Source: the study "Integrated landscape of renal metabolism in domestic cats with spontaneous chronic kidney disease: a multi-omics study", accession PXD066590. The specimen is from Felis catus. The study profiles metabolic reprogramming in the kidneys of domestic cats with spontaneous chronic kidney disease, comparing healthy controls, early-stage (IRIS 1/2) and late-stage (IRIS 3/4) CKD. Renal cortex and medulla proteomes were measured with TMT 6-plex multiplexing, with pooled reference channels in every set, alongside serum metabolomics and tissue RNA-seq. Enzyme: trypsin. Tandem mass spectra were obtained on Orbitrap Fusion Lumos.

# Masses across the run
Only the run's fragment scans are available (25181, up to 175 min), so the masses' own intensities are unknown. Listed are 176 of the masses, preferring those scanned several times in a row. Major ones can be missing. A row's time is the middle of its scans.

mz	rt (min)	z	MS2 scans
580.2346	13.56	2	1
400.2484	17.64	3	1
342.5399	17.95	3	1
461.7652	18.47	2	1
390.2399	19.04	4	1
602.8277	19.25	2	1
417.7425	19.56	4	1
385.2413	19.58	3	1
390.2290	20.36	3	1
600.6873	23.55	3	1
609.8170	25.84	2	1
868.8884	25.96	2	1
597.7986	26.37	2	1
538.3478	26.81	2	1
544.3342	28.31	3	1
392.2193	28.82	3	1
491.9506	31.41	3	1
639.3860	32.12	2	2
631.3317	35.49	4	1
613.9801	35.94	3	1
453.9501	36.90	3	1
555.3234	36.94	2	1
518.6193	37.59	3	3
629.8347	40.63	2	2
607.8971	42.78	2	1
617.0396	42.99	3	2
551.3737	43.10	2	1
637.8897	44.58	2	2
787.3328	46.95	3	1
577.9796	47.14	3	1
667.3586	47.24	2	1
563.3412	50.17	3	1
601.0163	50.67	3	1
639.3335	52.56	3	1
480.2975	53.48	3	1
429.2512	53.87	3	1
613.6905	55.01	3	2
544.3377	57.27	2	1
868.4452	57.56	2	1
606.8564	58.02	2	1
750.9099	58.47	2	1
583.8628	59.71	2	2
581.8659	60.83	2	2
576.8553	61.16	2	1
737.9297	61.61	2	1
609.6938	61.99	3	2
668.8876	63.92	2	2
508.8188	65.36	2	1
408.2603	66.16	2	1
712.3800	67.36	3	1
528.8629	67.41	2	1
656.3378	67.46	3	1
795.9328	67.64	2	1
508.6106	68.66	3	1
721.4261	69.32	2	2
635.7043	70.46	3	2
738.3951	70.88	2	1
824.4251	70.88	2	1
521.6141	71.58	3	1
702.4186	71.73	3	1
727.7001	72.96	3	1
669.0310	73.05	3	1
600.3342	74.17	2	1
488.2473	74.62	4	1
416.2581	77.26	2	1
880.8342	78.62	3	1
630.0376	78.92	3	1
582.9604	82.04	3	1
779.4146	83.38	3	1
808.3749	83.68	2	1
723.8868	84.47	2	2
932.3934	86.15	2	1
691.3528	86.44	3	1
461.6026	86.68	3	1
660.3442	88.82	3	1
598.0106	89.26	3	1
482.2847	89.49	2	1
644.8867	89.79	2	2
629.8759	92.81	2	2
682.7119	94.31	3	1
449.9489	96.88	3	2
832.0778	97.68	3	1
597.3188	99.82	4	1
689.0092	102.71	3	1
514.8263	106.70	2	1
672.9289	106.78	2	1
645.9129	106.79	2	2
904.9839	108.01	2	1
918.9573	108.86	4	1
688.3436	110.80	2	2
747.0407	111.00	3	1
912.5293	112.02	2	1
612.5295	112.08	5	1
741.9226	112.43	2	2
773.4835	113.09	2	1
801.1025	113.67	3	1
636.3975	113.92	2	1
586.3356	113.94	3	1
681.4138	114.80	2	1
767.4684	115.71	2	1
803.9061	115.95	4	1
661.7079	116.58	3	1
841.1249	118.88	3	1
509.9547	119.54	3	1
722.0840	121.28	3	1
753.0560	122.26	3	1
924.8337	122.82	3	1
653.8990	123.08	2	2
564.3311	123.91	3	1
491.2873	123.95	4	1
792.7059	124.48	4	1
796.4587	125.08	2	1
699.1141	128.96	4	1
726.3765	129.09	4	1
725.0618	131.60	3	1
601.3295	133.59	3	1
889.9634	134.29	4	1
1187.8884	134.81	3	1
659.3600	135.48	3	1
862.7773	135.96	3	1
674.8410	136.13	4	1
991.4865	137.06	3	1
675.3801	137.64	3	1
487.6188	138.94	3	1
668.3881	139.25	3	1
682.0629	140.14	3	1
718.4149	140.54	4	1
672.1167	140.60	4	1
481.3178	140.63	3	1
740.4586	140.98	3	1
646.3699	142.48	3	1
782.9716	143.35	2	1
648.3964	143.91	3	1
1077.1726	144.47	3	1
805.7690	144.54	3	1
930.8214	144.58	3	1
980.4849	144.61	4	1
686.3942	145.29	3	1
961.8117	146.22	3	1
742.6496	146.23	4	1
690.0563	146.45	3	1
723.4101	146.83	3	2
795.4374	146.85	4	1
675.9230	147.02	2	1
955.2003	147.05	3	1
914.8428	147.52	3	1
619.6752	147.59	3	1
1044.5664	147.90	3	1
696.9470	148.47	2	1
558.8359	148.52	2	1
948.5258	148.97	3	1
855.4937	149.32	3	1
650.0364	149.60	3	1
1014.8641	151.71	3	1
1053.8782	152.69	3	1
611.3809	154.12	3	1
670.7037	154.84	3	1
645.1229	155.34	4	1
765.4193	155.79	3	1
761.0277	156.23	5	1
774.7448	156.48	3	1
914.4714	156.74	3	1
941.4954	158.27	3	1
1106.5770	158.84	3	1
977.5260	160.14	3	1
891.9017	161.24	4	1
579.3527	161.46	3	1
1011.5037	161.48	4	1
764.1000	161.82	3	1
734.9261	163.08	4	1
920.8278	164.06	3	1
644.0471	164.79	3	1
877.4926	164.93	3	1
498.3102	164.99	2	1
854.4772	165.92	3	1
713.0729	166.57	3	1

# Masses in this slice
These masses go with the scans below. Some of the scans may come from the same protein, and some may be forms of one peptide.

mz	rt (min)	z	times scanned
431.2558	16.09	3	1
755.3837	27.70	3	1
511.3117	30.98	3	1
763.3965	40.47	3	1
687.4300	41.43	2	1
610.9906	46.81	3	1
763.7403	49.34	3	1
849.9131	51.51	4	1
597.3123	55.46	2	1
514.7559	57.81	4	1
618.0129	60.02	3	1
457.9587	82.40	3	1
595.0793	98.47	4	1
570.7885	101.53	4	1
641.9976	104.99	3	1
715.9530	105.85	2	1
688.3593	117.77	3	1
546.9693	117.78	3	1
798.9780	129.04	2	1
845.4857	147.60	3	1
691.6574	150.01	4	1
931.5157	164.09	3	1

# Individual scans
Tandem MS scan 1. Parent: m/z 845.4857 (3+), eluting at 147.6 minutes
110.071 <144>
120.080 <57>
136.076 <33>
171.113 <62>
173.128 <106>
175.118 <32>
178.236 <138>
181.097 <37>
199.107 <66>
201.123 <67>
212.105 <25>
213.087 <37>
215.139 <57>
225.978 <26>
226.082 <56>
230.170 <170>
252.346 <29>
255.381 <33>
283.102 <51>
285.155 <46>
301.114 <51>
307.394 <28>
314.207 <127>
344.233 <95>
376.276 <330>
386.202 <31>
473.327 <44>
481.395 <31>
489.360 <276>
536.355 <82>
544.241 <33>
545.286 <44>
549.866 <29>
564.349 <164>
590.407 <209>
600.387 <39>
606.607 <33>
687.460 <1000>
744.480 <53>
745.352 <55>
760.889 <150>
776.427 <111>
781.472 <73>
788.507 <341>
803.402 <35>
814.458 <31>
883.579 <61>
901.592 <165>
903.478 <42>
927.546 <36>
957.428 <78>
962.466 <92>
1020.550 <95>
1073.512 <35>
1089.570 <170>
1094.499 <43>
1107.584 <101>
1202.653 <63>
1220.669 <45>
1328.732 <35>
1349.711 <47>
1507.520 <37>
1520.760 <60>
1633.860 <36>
ID: SILLHPDPFSIENGLLTPTLK(+229.16) (99%)
Assignments:
mz,ion
110.071,H immonium
120.080,F immonium
171.113,GL internal
173.128,a2
181.097,TP-H2O internal
199.107,TP internal
201.123,b2
213.087,PD internal
215.139,LT internal
230.170,whole tag
283.102,ENG-H2O internal
285.155,NGL internal
301.114,ENG internal
314.207,b3
344.233,y4^2
376.276,y1
489.360,y2
536.355,y8^2
544.241,PDPFS internal
545.286,b10-H2O^2
564.349,b5
590.407,y3
687.460,y4
760.889,b14^2
776.427,b7
788.507,y5
883.579,y6-H2O
901.592,y6
1020.550,b9
1089.570,b10-H2O
1107.584,b10
1202.653,b11-H2O
1220.669,b11
1349.711,b12
1520.760,b14
1633.860,b15

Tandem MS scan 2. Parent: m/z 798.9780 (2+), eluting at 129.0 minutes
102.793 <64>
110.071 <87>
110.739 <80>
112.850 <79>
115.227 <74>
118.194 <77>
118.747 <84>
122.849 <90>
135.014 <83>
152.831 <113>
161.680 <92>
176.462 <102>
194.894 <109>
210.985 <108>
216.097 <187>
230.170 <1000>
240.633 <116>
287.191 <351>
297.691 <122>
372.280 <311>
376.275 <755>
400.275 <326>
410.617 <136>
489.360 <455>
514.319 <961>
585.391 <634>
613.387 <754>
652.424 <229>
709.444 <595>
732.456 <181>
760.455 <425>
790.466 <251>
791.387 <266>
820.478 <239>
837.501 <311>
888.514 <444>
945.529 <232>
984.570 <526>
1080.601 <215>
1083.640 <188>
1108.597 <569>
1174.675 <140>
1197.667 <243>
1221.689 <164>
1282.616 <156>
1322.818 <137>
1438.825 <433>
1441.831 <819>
ID: (+229.16)-GINVFQGYLK(+229.16) (99%)
Assignments:
mz,ion
230.170,whole tag
287.191,b1
372.280,a2
376.275,y1
400.275,b2
489.360,y2
514.319,b3
585.391,a4
613.387,b4
652.424,y3
709.444,y4
732.456,a5
760.455,b5
790.466,precursor-NH3^2
820.478,y5-NH3
837.501,y5
888.514,b6
945.529,b7
984.570,y6
1080.601,a8
1083.640,y7
1108.597,b8
1221.689,b9

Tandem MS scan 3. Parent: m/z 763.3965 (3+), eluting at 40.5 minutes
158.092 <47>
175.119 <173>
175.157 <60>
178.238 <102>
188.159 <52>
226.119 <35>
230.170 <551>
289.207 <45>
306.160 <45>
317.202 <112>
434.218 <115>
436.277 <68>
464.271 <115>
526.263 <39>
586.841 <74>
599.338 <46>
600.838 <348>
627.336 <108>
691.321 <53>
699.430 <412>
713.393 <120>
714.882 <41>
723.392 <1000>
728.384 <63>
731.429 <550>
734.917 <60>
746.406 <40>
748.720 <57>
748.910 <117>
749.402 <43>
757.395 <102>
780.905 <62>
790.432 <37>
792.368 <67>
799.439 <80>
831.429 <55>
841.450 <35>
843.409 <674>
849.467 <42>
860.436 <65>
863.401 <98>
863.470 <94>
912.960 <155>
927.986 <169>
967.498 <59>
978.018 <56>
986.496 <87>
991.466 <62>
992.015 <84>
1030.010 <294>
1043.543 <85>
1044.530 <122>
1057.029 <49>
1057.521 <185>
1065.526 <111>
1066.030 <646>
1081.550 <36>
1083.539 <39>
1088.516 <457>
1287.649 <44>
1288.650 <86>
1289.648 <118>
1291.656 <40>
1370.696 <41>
ID: (+229.16)-SFYTDK(+229.16)PQATQEQMR (99%)
Assignments:
mz,ion
158.092,y1-NH3
175.119,y1
226.119,PQ internal
230.170,whole tag
289.207,a1
306.160,y2
317.202,b1
434.218,y3
436.277,a2
464.271,b2
526.263,PQATQ internal
599.338,a3
600.838,b6^2
627.336,b3
691.321,y5
713.393,b8^2
714.882,y10-NH3^2
723.392,y10^2
728.384,b4
748.910,b9^2
757.395,precursor-H2O^3
780.905,y11^2
790.432,b10-H2O^2
792.368,y6
799.439,b10^2
831.429,y12^2
843.409,b5
863.401,y7
863.470,b11^2
912.960,y13^2
927.986,b12^2
986.496,y14^2
991.466,y8
992.015,b13^2
1088.516,y9

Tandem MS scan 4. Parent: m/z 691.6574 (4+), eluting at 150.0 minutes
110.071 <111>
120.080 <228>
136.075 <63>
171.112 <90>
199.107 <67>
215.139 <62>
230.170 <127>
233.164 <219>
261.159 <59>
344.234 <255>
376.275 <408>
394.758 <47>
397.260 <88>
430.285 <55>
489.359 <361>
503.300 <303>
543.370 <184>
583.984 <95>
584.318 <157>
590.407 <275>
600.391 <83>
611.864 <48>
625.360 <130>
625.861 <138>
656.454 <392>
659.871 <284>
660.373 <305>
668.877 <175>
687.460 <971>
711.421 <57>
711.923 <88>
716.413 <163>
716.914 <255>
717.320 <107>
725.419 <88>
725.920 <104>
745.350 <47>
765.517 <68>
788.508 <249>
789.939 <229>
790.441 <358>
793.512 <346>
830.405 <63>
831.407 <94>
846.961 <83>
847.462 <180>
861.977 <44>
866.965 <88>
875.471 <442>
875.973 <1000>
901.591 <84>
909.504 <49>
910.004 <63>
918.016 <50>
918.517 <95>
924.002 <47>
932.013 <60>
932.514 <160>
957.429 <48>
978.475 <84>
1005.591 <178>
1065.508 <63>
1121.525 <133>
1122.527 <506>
Compared with scan 1, the neutral mass is about 229.17 Da heavier. The peaks in common include that scan's y1, y2, y3, y4, y4^2, y5 and y6. Moved by the same mass, divided by the ion's charge: that scan's b2 to 430.285, b3 to 543.370, b5 to 793.512, b7 to 1005.591, b14^2 to 875.471.
ID: (+229.16)-SILLHPDPFSIENGLLTPTLK(+229.16) (99%)
Assignments:
mz,ion
110.071,H immonium
120.080,F immonium
171.112,GL internal
199.107,TP internal
215.139,LT internal
230.170,whole tag
344.234,y4^2
376.275,y1
394.758,y5^2
397.260,b5^2
430.285,b2
489.359,y2
503.300,b7^2
543.370,b3
590.407,y3
625.360,b9^2
625.861,b9^2+i
656.454,b4
659.871,b10-H2O^2
660.373,b10-H2O^2+i
668.877,b10^2
687.460,y4
716.413,b11-H2O^2
716.914,b11-H2O^2+i
725.419,b11^2
725.920,b11^2+i
765.517,a5
788.508,y5
789.939,b12^2
790.441,b12^2+i
793.512,b5
846.961,b13^2
866.965,b14-NH3^2
875.471,b14^2
901.591,y6
932.013,b15^2
1005.591,b7

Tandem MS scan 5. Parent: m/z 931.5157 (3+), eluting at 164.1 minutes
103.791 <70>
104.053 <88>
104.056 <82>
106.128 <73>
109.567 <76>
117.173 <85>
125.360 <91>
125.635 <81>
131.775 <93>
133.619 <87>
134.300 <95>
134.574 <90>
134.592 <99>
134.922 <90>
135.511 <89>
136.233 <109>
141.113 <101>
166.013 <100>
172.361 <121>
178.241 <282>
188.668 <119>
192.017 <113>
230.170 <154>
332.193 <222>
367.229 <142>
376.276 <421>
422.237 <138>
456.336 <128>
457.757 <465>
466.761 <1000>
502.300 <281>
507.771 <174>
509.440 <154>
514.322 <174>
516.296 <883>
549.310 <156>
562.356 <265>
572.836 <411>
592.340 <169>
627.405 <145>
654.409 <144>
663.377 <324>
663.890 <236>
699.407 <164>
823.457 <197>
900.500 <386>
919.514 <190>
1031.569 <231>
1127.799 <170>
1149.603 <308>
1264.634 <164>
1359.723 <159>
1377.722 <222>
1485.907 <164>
ID: (+229.16)-HPQAPTAVLLSALDETAWLFNLR (99%)
Assignments:
mz,ion
230.170,whole tag
332.193,b4^2
367.229,b1
422.237,b6-H2O^2
457.757,b7-H2O^2
466.761,b7^2
516.296,b8^2
549.310,y4
572.836,b9^2
592.340,b3
663.377,b4
663.890,b11-H2O^2
699.407,b12-H2O^2
919.514,y7
1149.603,y9
1264.634,y10
1377.722,y11

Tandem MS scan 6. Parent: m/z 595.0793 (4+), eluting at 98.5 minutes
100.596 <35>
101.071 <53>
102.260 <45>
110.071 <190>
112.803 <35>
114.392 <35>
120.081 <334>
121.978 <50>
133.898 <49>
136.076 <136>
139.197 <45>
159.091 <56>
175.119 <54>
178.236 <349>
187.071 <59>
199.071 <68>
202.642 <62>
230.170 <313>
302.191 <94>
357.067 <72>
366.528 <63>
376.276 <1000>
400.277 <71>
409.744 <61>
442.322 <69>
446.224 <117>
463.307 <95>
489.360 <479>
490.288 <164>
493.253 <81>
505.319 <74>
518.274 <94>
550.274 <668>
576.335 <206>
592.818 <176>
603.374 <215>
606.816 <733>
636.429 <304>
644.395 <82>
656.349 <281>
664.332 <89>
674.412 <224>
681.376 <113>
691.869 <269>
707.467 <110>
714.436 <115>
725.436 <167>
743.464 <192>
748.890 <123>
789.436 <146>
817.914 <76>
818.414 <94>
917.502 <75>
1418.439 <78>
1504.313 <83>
ID: (+229.16)-GAM(+15.99)LTHENIVANSSAFLK(+229.16) (99%)
Assignments:
mz,ion
110.071,H immonium
120.081,F immonium
230.170,whole tag
376.276,y1
489.360,y2
493.253,b7^2
550.274,b8^2
606.816,b9^2
636.429,y3
656.349,b10^2
691.869,b11^2
707.467,y4
748.890,b12^2

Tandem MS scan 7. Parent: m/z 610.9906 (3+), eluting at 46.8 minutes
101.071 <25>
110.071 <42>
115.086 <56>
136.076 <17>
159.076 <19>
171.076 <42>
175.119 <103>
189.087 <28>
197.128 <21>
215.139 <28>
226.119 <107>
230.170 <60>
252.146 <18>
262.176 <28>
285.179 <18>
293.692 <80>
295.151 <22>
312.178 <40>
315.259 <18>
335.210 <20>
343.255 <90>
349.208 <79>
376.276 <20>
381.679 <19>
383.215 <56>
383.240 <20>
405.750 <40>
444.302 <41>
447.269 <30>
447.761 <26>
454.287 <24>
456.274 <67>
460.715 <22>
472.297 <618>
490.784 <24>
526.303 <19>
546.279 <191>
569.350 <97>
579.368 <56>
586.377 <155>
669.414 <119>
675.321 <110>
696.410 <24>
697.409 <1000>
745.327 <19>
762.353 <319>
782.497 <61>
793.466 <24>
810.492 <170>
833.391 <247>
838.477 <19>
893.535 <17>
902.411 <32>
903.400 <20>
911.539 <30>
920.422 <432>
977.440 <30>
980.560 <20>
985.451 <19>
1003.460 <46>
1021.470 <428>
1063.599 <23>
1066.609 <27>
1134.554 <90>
ID: (+229.16)-LEPQITSASEYAHR (99%)
Assignments:
mz,ion
101.071,Q immonium
110.071,H immonium
136.076,Y immonium
159.076,SA internal
171.076,TS-H2O internal
175.119,y1
189.087,TS internal
197.128,IT-H2O internal
215.139,IT internal
226.119,PQ internal
230.170,whole tag
295.151,y2-NH3
312.178,y2
315.259,a1
343.255,b1
381.679,y6^2
383.215,y3
444.302,a2
454.287,b2-H2O
460.715,y8^2
472.297,b2
546.279,y4
569.350,b3
669.414,a4
675.321,y5
697.409,b4
745.327,y6-NH3
762.353,y6
782.497,a5
793.466,b5-NH3
810.492,b5
833.391,y7
893.535,b6-H2O
902.411,y8-H2O
903.400,y8-NH3
911.539,b6
920.422,y8
980.560,b7-H2O
1003.460,y9-H2O
1021.470,y9
1134.554,y10

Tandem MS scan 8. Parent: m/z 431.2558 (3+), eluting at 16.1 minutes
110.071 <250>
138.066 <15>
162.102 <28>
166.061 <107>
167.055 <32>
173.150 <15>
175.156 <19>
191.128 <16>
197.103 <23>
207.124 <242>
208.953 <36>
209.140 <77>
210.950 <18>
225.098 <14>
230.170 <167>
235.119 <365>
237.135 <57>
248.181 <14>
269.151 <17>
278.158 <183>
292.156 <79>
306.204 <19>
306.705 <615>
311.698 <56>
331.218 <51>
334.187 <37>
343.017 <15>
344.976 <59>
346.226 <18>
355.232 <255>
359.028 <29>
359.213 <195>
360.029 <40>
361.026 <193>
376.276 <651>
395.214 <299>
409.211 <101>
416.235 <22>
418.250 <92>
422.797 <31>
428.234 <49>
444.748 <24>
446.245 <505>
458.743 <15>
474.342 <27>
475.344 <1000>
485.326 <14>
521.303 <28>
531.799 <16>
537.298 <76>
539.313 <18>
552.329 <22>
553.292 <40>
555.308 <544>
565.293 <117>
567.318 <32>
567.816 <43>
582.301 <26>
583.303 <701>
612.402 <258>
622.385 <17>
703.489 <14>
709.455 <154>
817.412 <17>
ID: (+229.16)-ESHPHVK(+229.16) (99%)
Assignments:
mz,ion
110.071,H immonium
197.103,SH-CO internal
207.124,HP-CO internal
209.140,HV-CO internal
225.098,SH internal
230.170,whole tag
235.119,HP internal
237.135,HV internal
292.156,b3^2
306.705,y3^2
331.218,a1
334.187,PHV internal
355.232,y4^2
359.213,b1
376.276,y1
409.211,b5^2
418.250,a2
428.234,b2-H2O
446.245,b2
458.743,b6^2
475.344,y2
555.308,a3
565.293,b3-H2O
583.303,b3
612.402,y3
709.455,y4
817.412,b5

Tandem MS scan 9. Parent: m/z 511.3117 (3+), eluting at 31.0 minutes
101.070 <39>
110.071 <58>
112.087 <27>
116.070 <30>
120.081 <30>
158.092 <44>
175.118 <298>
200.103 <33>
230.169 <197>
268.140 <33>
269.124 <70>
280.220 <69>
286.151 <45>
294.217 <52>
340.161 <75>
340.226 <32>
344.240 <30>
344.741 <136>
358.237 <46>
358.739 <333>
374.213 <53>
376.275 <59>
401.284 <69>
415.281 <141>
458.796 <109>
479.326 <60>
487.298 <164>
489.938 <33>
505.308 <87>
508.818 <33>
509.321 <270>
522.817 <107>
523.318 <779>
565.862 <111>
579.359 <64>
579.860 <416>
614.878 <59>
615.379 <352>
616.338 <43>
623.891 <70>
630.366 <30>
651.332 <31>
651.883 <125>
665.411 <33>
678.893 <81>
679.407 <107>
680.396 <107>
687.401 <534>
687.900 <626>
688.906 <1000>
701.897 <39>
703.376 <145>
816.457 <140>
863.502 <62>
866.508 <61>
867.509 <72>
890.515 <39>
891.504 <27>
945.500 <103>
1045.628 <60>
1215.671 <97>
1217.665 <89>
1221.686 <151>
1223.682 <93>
ID: (+229.16)-K(+229.16)ELSEIAQR (99%)
Assignments:
mz,ion
101.070,Q immonium
112.087,R-NH3 immonium
158.092,y1-NH3
175.118,y1
200.103,AQ internal
230.169,whole tag
286.151,y2-NH3
294.217,b1^2
358.739,b2^2
374.213,y3
415.281,b3^2
458.796,b4^2
487.298,y4
505.308,precursor-H2O^3
523.318,b5^2
579.860,b6^2
615.379,b7^2
616.338,y5
679.407,b8^2
703.376,y6
816.457,y7
945.500,y8
1045.628,b5

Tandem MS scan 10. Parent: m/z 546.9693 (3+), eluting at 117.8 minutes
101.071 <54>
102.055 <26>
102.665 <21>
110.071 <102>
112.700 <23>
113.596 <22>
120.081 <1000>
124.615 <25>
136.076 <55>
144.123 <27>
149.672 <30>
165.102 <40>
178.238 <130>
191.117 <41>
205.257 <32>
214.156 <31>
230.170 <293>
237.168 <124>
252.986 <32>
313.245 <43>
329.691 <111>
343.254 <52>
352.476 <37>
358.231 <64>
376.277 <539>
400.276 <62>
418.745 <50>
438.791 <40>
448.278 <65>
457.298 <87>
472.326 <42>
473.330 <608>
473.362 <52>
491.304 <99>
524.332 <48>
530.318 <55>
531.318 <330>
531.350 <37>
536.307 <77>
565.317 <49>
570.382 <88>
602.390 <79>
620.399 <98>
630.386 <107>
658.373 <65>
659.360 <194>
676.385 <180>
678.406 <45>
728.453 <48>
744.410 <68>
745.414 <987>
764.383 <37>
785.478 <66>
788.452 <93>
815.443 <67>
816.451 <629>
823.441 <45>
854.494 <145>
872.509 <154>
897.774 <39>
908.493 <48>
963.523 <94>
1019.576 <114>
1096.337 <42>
ID: (+229.16)-LGMVDAFQGDK(+229.16) (99%)
Assignments:
mz,ion
101.071,Q immonium
120.081,F immonium
230.170,whole tag
329.691,y4-H2O^2
343.254,b1
376.277,y1
400.276,b2
491.304,y2
530.318,y3-H2O
531.318,b3
602.390,a4
630.386,b4
658.373,y4-H2O
659.360,y4-NH3
676.385,y4
745.414,b5
788.452,a6
816.451,b6
963.523,b7
Probably co-isolated: (+229.16)-QVIGTGSFFPK(+229.16) (3+), giving b2 457.298, y2 473.330, b3 570.382, y3 620.399, b5 728.453, b6 785.478, y5 854.494, b7 872.509, b8 1019.576

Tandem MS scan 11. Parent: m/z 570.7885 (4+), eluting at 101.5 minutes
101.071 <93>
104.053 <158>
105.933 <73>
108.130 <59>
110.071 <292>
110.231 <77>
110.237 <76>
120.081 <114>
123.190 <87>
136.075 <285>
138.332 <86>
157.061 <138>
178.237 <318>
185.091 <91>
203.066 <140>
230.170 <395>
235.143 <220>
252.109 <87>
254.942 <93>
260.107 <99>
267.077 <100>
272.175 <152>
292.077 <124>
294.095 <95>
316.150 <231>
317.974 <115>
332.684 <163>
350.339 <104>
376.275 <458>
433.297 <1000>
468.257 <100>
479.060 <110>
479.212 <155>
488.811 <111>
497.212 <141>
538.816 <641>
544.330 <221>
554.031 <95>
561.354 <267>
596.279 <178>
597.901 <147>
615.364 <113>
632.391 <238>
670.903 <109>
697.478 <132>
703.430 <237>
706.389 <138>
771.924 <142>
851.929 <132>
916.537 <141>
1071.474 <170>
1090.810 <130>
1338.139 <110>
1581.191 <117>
ID: SDIYVC(+57.02)MISSAHNVAAQGK(+229.16) (99%)
Assignments:
mz,ion
101.071,Q immonium
104.053,M immonium
110.071,H immonium
136.075,Y immonium
203.066,b2
230.170,whole tag
252.109,HN internal
260.107,VC(+57.02) internal
292.077,C(+57.02)M internal
316.150,b3
376.275,y1
433.297,y2
479.212,b4
544.330,y3-NH3
561.354,y3
615.364,y4-NH3
632.391,y4
703.430,y5
706.389,y12^2
771.924,y13^2
851.929,y14^2
916.537,y7

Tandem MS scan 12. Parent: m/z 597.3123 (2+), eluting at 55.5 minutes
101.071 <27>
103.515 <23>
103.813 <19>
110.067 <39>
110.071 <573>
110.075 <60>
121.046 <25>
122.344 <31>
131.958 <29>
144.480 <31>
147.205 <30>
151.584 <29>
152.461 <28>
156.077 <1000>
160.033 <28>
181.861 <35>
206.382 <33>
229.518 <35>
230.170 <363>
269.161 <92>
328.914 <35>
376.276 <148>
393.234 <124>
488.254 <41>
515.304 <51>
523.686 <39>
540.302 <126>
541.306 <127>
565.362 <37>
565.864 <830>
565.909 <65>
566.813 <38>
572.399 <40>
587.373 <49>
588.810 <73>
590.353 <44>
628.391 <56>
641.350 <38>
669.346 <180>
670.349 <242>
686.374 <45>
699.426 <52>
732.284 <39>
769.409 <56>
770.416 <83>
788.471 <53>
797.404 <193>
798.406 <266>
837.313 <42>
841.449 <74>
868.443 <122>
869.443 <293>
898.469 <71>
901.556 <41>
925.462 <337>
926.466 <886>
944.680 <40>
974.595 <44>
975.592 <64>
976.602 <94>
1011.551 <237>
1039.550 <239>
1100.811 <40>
ID: (+229.16)-YFEQAGLH (99%)
Assignments:
mz,ion
101.071,Q immonium
110.071,H immonium
156.077,y1
230.170,whole tag
269.161,y2
393.234,b1
540.302,b2
641.350,a3
669.346,b3
769.409,a4
797.404,b4
868.443,b5
925.462,b6

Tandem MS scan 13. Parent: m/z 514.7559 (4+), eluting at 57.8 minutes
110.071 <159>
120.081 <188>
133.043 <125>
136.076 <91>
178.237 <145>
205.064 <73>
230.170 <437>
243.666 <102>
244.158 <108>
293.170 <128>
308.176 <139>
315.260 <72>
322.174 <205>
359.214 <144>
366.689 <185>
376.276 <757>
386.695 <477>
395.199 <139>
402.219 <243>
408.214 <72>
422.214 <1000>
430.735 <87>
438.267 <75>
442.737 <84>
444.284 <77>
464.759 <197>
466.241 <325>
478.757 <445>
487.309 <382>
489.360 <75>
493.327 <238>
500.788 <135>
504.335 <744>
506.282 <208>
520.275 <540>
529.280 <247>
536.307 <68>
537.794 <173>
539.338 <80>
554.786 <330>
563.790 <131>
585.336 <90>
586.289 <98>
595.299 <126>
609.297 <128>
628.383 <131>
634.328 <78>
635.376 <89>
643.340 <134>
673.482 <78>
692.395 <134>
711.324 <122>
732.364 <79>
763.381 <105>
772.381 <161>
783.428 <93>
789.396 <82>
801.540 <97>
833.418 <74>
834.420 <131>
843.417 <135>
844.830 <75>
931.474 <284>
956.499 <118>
ID: (+229.16)-EFHEAITC(+57.02)M(+15.99)GMQK(+229.16) (99%)
Assignments:
mz,ion
110.071,H immonium
120.081,F immonium
133.043,C(cam) immonium
205.064,M(+15.99)G internal
230.170,whole tag
244.158,y2-NH3^2
322.174,b3^2
359.214,b1
376.276,y1
386.695,b4^2
422.214,b5^2
478.757,b6^2
487.309,y2-NH3
504.335,y2
506.282,b2
520.275,b7-H2O^2
529.280,b7^2
609.297,b8^2
635.376,y3
643.340,b3
692.395,y4
711.324,b10^2
772.381,b4
843.417,b5
956.499,b6

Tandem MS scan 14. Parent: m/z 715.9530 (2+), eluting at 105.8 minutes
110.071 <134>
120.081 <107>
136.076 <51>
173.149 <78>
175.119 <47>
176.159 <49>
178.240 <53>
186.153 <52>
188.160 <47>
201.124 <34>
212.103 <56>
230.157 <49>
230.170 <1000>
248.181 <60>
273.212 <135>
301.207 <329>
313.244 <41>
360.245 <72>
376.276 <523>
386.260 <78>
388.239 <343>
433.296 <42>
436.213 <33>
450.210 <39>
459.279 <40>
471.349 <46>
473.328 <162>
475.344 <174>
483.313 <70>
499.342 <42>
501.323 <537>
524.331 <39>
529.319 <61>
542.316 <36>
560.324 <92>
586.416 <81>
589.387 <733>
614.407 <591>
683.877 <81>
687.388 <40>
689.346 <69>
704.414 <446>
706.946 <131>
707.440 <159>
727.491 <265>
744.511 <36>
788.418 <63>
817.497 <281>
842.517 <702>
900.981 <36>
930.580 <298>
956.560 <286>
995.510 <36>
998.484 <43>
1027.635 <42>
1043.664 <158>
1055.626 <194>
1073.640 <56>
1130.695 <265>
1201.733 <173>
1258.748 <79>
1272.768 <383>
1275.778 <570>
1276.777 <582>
ID: (+229.16)-ASLLIDNVK(+229.16) (99%)
Assignments:
mz,ion
201.124,SL internal
230.170,whole tag
273.212,a1
301.207,b1
360.245,a2
376.276,y1
388.239,b2
473.328,a3
475.344,y2
483.313,b3-H2O
501.323,b3
586.416,a4
589.387,y3
614.407,b4
687.388,y4-NH3
704.414,y4
706.946,precursor-H2O^2
707.440,precursor-NH3^2
727.491,b5
817.497,y5
842.517,b6
930.580,y6
956.560,b7
1027.635,a8
1043.664,y7
1055.626,b8
1130.695,y8

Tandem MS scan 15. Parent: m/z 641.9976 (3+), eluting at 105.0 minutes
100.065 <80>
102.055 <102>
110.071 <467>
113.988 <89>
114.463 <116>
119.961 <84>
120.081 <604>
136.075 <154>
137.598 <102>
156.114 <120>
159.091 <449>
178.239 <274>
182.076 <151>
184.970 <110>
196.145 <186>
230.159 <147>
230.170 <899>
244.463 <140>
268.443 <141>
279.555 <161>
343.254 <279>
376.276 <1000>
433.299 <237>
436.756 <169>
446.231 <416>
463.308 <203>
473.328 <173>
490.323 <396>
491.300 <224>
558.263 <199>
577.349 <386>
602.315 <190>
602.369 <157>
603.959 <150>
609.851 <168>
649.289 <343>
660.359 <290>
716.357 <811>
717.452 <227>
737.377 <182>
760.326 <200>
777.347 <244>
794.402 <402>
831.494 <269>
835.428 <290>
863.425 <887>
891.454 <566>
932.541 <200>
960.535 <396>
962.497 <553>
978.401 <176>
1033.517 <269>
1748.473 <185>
ID: (+229.16)-WADNFVAPGC(+57.02)GGSK(+229.16) (99%)
Assignments:
mz,ion
120.081,F immonium
159.091,W immonium
230.170,whole tag
376.276,y1
446.231,y7^2
463.308,y2
577.349,y4
602.315,b3
716.357,b4
737.377,y5
794.402,y6
835.428,a5
863.425,b5
891.454,y7
962.497,b6

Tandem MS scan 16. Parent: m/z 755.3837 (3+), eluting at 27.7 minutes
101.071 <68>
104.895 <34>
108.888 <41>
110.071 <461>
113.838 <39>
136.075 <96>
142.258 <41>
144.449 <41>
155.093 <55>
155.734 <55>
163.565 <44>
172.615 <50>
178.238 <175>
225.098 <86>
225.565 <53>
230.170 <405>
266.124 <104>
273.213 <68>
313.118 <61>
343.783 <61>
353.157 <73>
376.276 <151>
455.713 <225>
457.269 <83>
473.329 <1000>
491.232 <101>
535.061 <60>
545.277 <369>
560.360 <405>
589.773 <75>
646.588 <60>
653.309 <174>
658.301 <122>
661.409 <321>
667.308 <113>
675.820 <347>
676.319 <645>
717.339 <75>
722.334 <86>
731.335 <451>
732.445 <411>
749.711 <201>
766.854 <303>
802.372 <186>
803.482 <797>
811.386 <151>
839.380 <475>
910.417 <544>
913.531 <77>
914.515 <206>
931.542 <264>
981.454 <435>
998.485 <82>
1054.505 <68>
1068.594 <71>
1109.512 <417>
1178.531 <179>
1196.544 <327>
ID: (+229.16)-AEDMYAAQSHQAATSPK(+229.16) (99%)
Assignments:
mz,ion
101.071,Q immonium
110.071,H immonium
136.075,Y immonium
225.098,SH internal
230.170,whole tag
266.124,HQ internal
273.213,a1
353.157,QSH internal
376.276,y1
457.269,y7-H2O^2
473.329,y2
545.277,b3
560.360,y3
658.301,b4-H2O
661.409,y4
667.308,b10^2
676.319,b4
722.334,b11-H2O^2
731.335,b11^2
732.445,y5
749.711,precursor-NH3^3
766.854,b12^2
802.372,b13^2
803.482,y6
811.386,a5
839.380,b5
910.417,b6
913.531,y7-H2O
914.515,y7-NH3
931.542,y7
981.454,b7
1068.594,y8
1109.512,b8
1178.531,b9-H2O
1196.544,b9

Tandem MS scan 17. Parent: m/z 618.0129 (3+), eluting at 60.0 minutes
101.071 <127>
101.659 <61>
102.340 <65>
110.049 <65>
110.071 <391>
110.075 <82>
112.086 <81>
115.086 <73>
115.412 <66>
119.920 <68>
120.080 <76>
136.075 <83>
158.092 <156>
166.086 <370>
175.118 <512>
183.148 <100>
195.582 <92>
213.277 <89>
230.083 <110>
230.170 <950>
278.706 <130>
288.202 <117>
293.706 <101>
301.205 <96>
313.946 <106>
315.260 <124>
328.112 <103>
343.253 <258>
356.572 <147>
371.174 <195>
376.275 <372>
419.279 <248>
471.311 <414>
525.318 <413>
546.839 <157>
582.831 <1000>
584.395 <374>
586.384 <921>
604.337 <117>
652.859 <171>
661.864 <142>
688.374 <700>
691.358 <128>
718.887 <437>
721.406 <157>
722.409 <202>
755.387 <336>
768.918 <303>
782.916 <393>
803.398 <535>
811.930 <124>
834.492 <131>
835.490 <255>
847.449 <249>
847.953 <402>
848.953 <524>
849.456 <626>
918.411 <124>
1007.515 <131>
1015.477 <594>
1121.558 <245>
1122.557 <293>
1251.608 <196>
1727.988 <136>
ID: (+229.16)-IQIPRPDDASNQIR (99%)
Assignments:
mz,ion
101.071,Q immonium
112.086,R-NH3 immonium
158.092,y1-NH3
175.118,y1
230.170,whole tag
288.202,y2
315.260,a1
328.112,PDD internal
343.253,b1
419.279,b5^2
471.311,b2
525.318,b7^2
582.831,b8^2
584.395,b3
652.859,b10-H2O^2
661.864,b10^2
688.374,y6
691.358,y12^2
718.887,b11^2
755.387,y13^2
782.916,b12^2
803.398,y7
1015.477,y9
1251.608,y11-NH3

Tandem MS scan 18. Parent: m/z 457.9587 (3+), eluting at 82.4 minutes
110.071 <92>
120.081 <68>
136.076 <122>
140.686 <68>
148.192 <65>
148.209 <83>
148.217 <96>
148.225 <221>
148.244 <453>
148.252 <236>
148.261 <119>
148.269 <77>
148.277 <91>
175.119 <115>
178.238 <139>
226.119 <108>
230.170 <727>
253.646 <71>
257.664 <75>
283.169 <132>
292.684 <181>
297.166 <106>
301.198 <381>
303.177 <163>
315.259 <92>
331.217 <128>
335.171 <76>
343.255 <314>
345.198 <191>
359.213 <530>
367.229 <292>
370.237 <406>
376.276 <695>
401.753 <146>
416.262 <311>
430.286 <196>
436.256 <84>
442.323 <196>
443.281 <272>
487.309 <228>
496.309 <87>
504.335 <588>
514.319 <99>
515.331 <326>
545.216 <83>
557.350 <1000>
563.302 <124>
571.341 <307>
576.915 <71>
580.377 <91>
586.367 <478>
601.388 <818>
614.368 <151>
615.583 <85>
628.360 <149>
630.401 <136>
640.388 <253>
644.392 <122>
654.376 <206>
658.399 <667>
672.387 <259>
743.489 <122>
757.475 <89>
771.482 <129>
ID: (+229.16)-LVDTLPQK(+229.16) (99%)
Assignments:
mz,ion
230.170,whole tag
292.684,y3-NH3^2
301.198,y3^2
315.259,a1
343.255,b1
376.276,y1
442.323,b2
487.309,y2-NH3
504.335,y2
557.350,b3
601.388,y3
630.401,a4
640.388,b4-H2O
658.399,b4
743.489,a5
771.482,b5

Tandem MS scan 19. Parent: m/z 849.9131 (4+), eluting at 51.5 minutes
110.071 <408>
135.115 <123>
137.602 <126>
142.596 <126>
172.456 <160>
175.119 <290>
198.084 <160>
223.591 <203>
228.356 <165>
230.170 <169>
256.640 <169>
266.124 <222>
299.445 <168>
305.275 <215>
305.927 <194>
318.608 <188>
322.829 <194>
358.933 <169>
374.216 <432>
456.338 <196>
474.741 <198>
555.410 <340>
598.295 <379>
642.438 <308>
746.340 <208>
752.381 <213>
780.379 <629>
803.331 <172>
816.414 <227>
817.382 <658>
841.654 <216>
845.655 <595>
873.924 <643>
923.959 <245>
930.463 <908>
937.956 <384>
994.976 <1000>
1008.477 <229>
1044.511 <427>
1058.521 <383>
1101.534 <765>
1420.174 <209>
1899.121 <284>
ID: (+229.16)-LLVSMC(+57.02)QGNRDENQNVNHQLAQEDAQR (99%)
Assignments:
mz,ion
110.071,H immonium
175.119,y1
230.170,whole tag
266.124,HQ internal
374.216,y3
456.338,b2
555.410,b3
598.295,y10^2
642.438,b4
746.340,y6
752.381,b11^2
780.379,b18^3
817.382,y7
845.655,precursor-NH3^4
873.924,b13^2
930.463,y8
937.956,b14^2
994.976,b15^2
1008.477,b24^3
1044.511,b16^2
1058.521,y9
1101.534,b17^2

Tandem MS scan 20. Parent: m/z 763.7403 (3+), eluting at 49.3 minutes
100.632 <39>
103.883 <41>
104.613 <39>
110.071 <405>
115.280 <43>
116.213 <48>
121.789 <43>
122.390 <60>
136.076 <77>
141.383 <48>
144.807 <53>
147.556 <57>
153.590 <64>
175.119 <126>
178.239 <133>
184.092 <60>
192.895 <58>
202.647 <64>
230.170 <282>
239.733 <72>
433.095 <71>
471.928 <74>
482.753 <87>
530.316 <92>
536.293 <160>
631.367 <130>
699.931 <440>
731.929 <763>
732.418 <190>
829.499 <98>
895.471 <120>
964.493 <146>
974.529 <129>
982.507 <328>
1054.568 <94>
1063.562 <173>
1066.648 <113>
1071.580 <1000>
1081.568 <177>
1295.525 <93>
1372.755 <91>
ID: (+229.16)-GSGVTTYSVHPGTVNSELVR (90%)
Assignments:
mz,ion
110.071,H immonium
136.076,Y immonium
175.119,y1
230.170,whole tag
530.316,b4
536.293,y10^2
631.367,b5
732.418,b6
895.471,b7
964.493,b8-H2O
974.529,y9
982.507,b8
1054.568,y10-NH3
1063.562,b9-H2O
1071.580,y10
1081.568,b9

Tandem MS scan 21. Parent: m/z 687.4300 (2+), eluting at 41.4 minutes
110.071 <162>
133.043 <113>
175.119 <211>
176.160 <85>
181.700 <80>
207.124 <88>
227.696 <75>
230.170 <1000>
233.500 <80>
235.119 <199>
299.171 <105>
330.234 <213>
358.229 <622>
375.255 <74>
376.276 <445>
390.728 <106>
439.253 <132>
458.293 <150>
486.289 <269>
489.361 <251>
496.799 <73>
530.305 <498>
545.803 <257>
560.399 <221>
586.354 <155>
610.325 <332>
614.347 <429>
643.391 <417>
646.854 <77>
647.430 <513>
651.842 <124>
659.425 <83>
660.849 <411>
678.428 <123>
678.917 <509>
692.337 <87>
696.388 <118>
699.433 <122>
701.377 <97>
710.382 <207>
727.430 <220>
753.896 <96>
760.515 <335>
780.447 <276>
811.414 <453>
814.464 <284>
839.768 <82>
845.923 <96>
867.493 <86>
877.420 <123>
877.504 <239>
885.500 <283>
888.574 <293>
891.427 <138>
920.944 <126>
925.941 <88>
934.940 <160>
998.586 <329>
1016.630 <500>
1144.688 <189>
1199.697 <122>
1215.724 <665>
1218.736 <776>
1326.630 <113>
ID: (+229.16)-QQQLSALK(+229.16) (99%)
Assignments:
mz,ion
230.170,whole tag
330.234,a1
358.229,b1
376.276,y1
458.293,a2
486.289,b2
489.361,y2
560.399,y3
586.354,a3
614.347,b3
647.430,y4
678.428,precursor-H2O^2
678.917,precursor-NH3^2
699.433,a4
727.430,b4
760.515,y5
814.464,b5
867.493,b6-H2O
885.500,b6
888.574,y6
998.586,b7
1016.630,y7

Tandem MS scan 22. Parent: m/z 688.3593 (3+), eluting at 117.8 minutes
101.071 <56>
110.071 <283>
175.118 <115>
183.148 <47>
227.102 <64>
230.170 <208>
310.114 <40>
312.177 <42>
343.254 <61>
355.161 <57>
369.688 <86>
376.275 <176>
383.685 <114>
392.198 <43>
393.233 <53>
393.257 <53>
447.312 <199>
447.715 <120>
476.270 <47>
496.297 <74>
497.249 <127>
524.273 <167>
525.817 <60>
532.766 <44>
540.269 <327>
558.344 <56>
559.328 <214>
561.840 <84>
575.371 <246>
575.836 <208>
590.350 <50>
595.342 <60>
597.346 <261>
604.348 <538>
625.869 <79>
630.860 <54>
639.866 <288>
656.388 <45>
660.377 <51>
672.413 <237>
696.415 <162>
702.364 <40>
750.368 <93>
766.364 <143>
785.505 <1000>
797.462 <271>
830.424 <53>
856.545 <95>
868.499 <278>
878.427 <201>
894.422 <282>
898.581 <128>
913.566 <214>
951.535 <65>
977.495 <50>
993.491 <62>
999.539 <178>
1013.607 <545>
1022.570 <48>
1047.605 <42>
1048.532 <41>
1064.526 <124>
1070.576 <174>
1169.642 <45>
ID: (+229.16)-YM(+15.99)PEQVAMATVTALHR (99%)
Assignments:
mz,ion
101.071,Q immonium
110.071,H immonium
175.118,y1
230.170,whole tag
312.177,y2
355.161,PEQ internal
393.233,b1
476.270,b2-CH4SO
496.297,y4
540.269,b2
597.346,y5
696.415,y6
702.364,b4-CH4SO
766.364,b4
797.462,y7
830.424,b5-CH4SO
868.499,y8
894.422,b5
993.491,b6
999.539,y9
1064.526,b7
1070.576,y10
1169.642,y11

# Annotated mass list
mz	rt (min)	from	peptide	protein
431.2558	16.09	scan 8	(+229.16)-ESHPHVK(+229.16)	PLIN3
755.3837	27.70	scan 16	(+229.16)-AEDMYAAQSHQAATSPK(+229.16)	GPRC5C
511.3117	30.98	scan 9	(+229.16)-K(+229.16)ELSEIAQR	ALDOB
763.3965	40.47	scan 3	(+229.16)-SFYTDK(+229.16)PQATQEQMR	ORM1
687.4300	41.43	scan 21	(+229.16)-QQQLSALK(+229.16)	MYH10
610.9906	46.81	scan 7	(+229.16)-LEPQITSASEYAHR	PLIN3
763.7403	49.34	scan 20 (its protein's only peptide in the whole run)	(+229.16)-GSGVTTYSVHPGTVNSELVR	RDH11 (rests on one peptide)
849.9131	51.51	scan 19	(+229.16)-LLVSMC(+57.02)QGNRDENQNVNHQLAQEDAQR	PPP3CB
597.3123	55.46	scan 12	(+229.16)-YFEQAGLH	S100P
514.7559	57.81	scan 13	(+229.16)-EFHEAITC(+57.02)M(+15.99)GMQK(+229.16)	ORM1
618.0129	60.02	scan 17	(+229.16)-IQIPRPDDASNQIR	HDLBP
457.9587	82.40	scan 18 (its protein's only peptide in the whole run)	(+229.16)-LVDTLPQK(+229.16)	SCGB1A1 (rests on one peptide)
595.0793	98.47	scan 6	(+229.16)-GAM(+15.99)LTHENIVANSSAFLK(+229.16)	ACSL5
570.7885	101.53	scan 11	SDIYVC(+57.02)MISSAHNVAAQGK(+229.16)	GDI2
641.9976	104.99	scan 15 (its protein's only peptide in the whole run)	(+229.16)-WADNFVAPGC(+57.02)GGSK(+229.16)	SLC35F6 (rests on one peptide)
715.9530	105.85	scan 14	(+229.16)-ASLLIDNVK(+229.16)	ACSL5
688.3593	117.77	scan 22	(+229.16)-YM(+15.99)PEQVAMATVTALHR	ALDOB
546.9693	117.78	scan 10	(+229.16)-LGMVDAFQGDK(+229.16)	SERPINB9
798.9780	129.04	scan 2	(+229.16)-GINVFQGYLK(+229.16)	ACSL5
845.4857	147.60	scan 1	SILLHPDPFSIENGLLTPTLK(+229.16)	ACSL5
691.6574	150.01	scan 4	(+229.16)-SILLHPDPFSIENGLLTPTLK(+229.16)	ACSL5
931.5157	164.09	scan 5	(+229.16)-HPQAPTAVLLSALDETAWLFNLR	XPNPEP2

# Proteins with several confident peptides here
- Scans 1, 2, 4, 6 and 14: 4 peptides of Long-chain-fatty-acid--CoA ligase (ACSL5, A0ABI7W132). These scans cover residues 244-252, 323-340, 550-559 and 693-713 of its 736 residues.
- Scans 3 and 13: 2 peptides of Alpha-1-acid glycoprotein (ORM1, A0ABI7WZE4). These scans cover residues 143-170 of its 201 residues.
- Scans 7 and 8: 2 peptides of Perilipin (PLIN3, A0ABI8AS21). These scans cover residues 57-63 and 91-104 of its 444 residues.
- Scans 9 and 22: 2 peptides of Fructose-bisphosphate aldolase (ALDOB, A0ABI7WN22). These scans cover residues 42-50 and 272-287 of its 392 residues.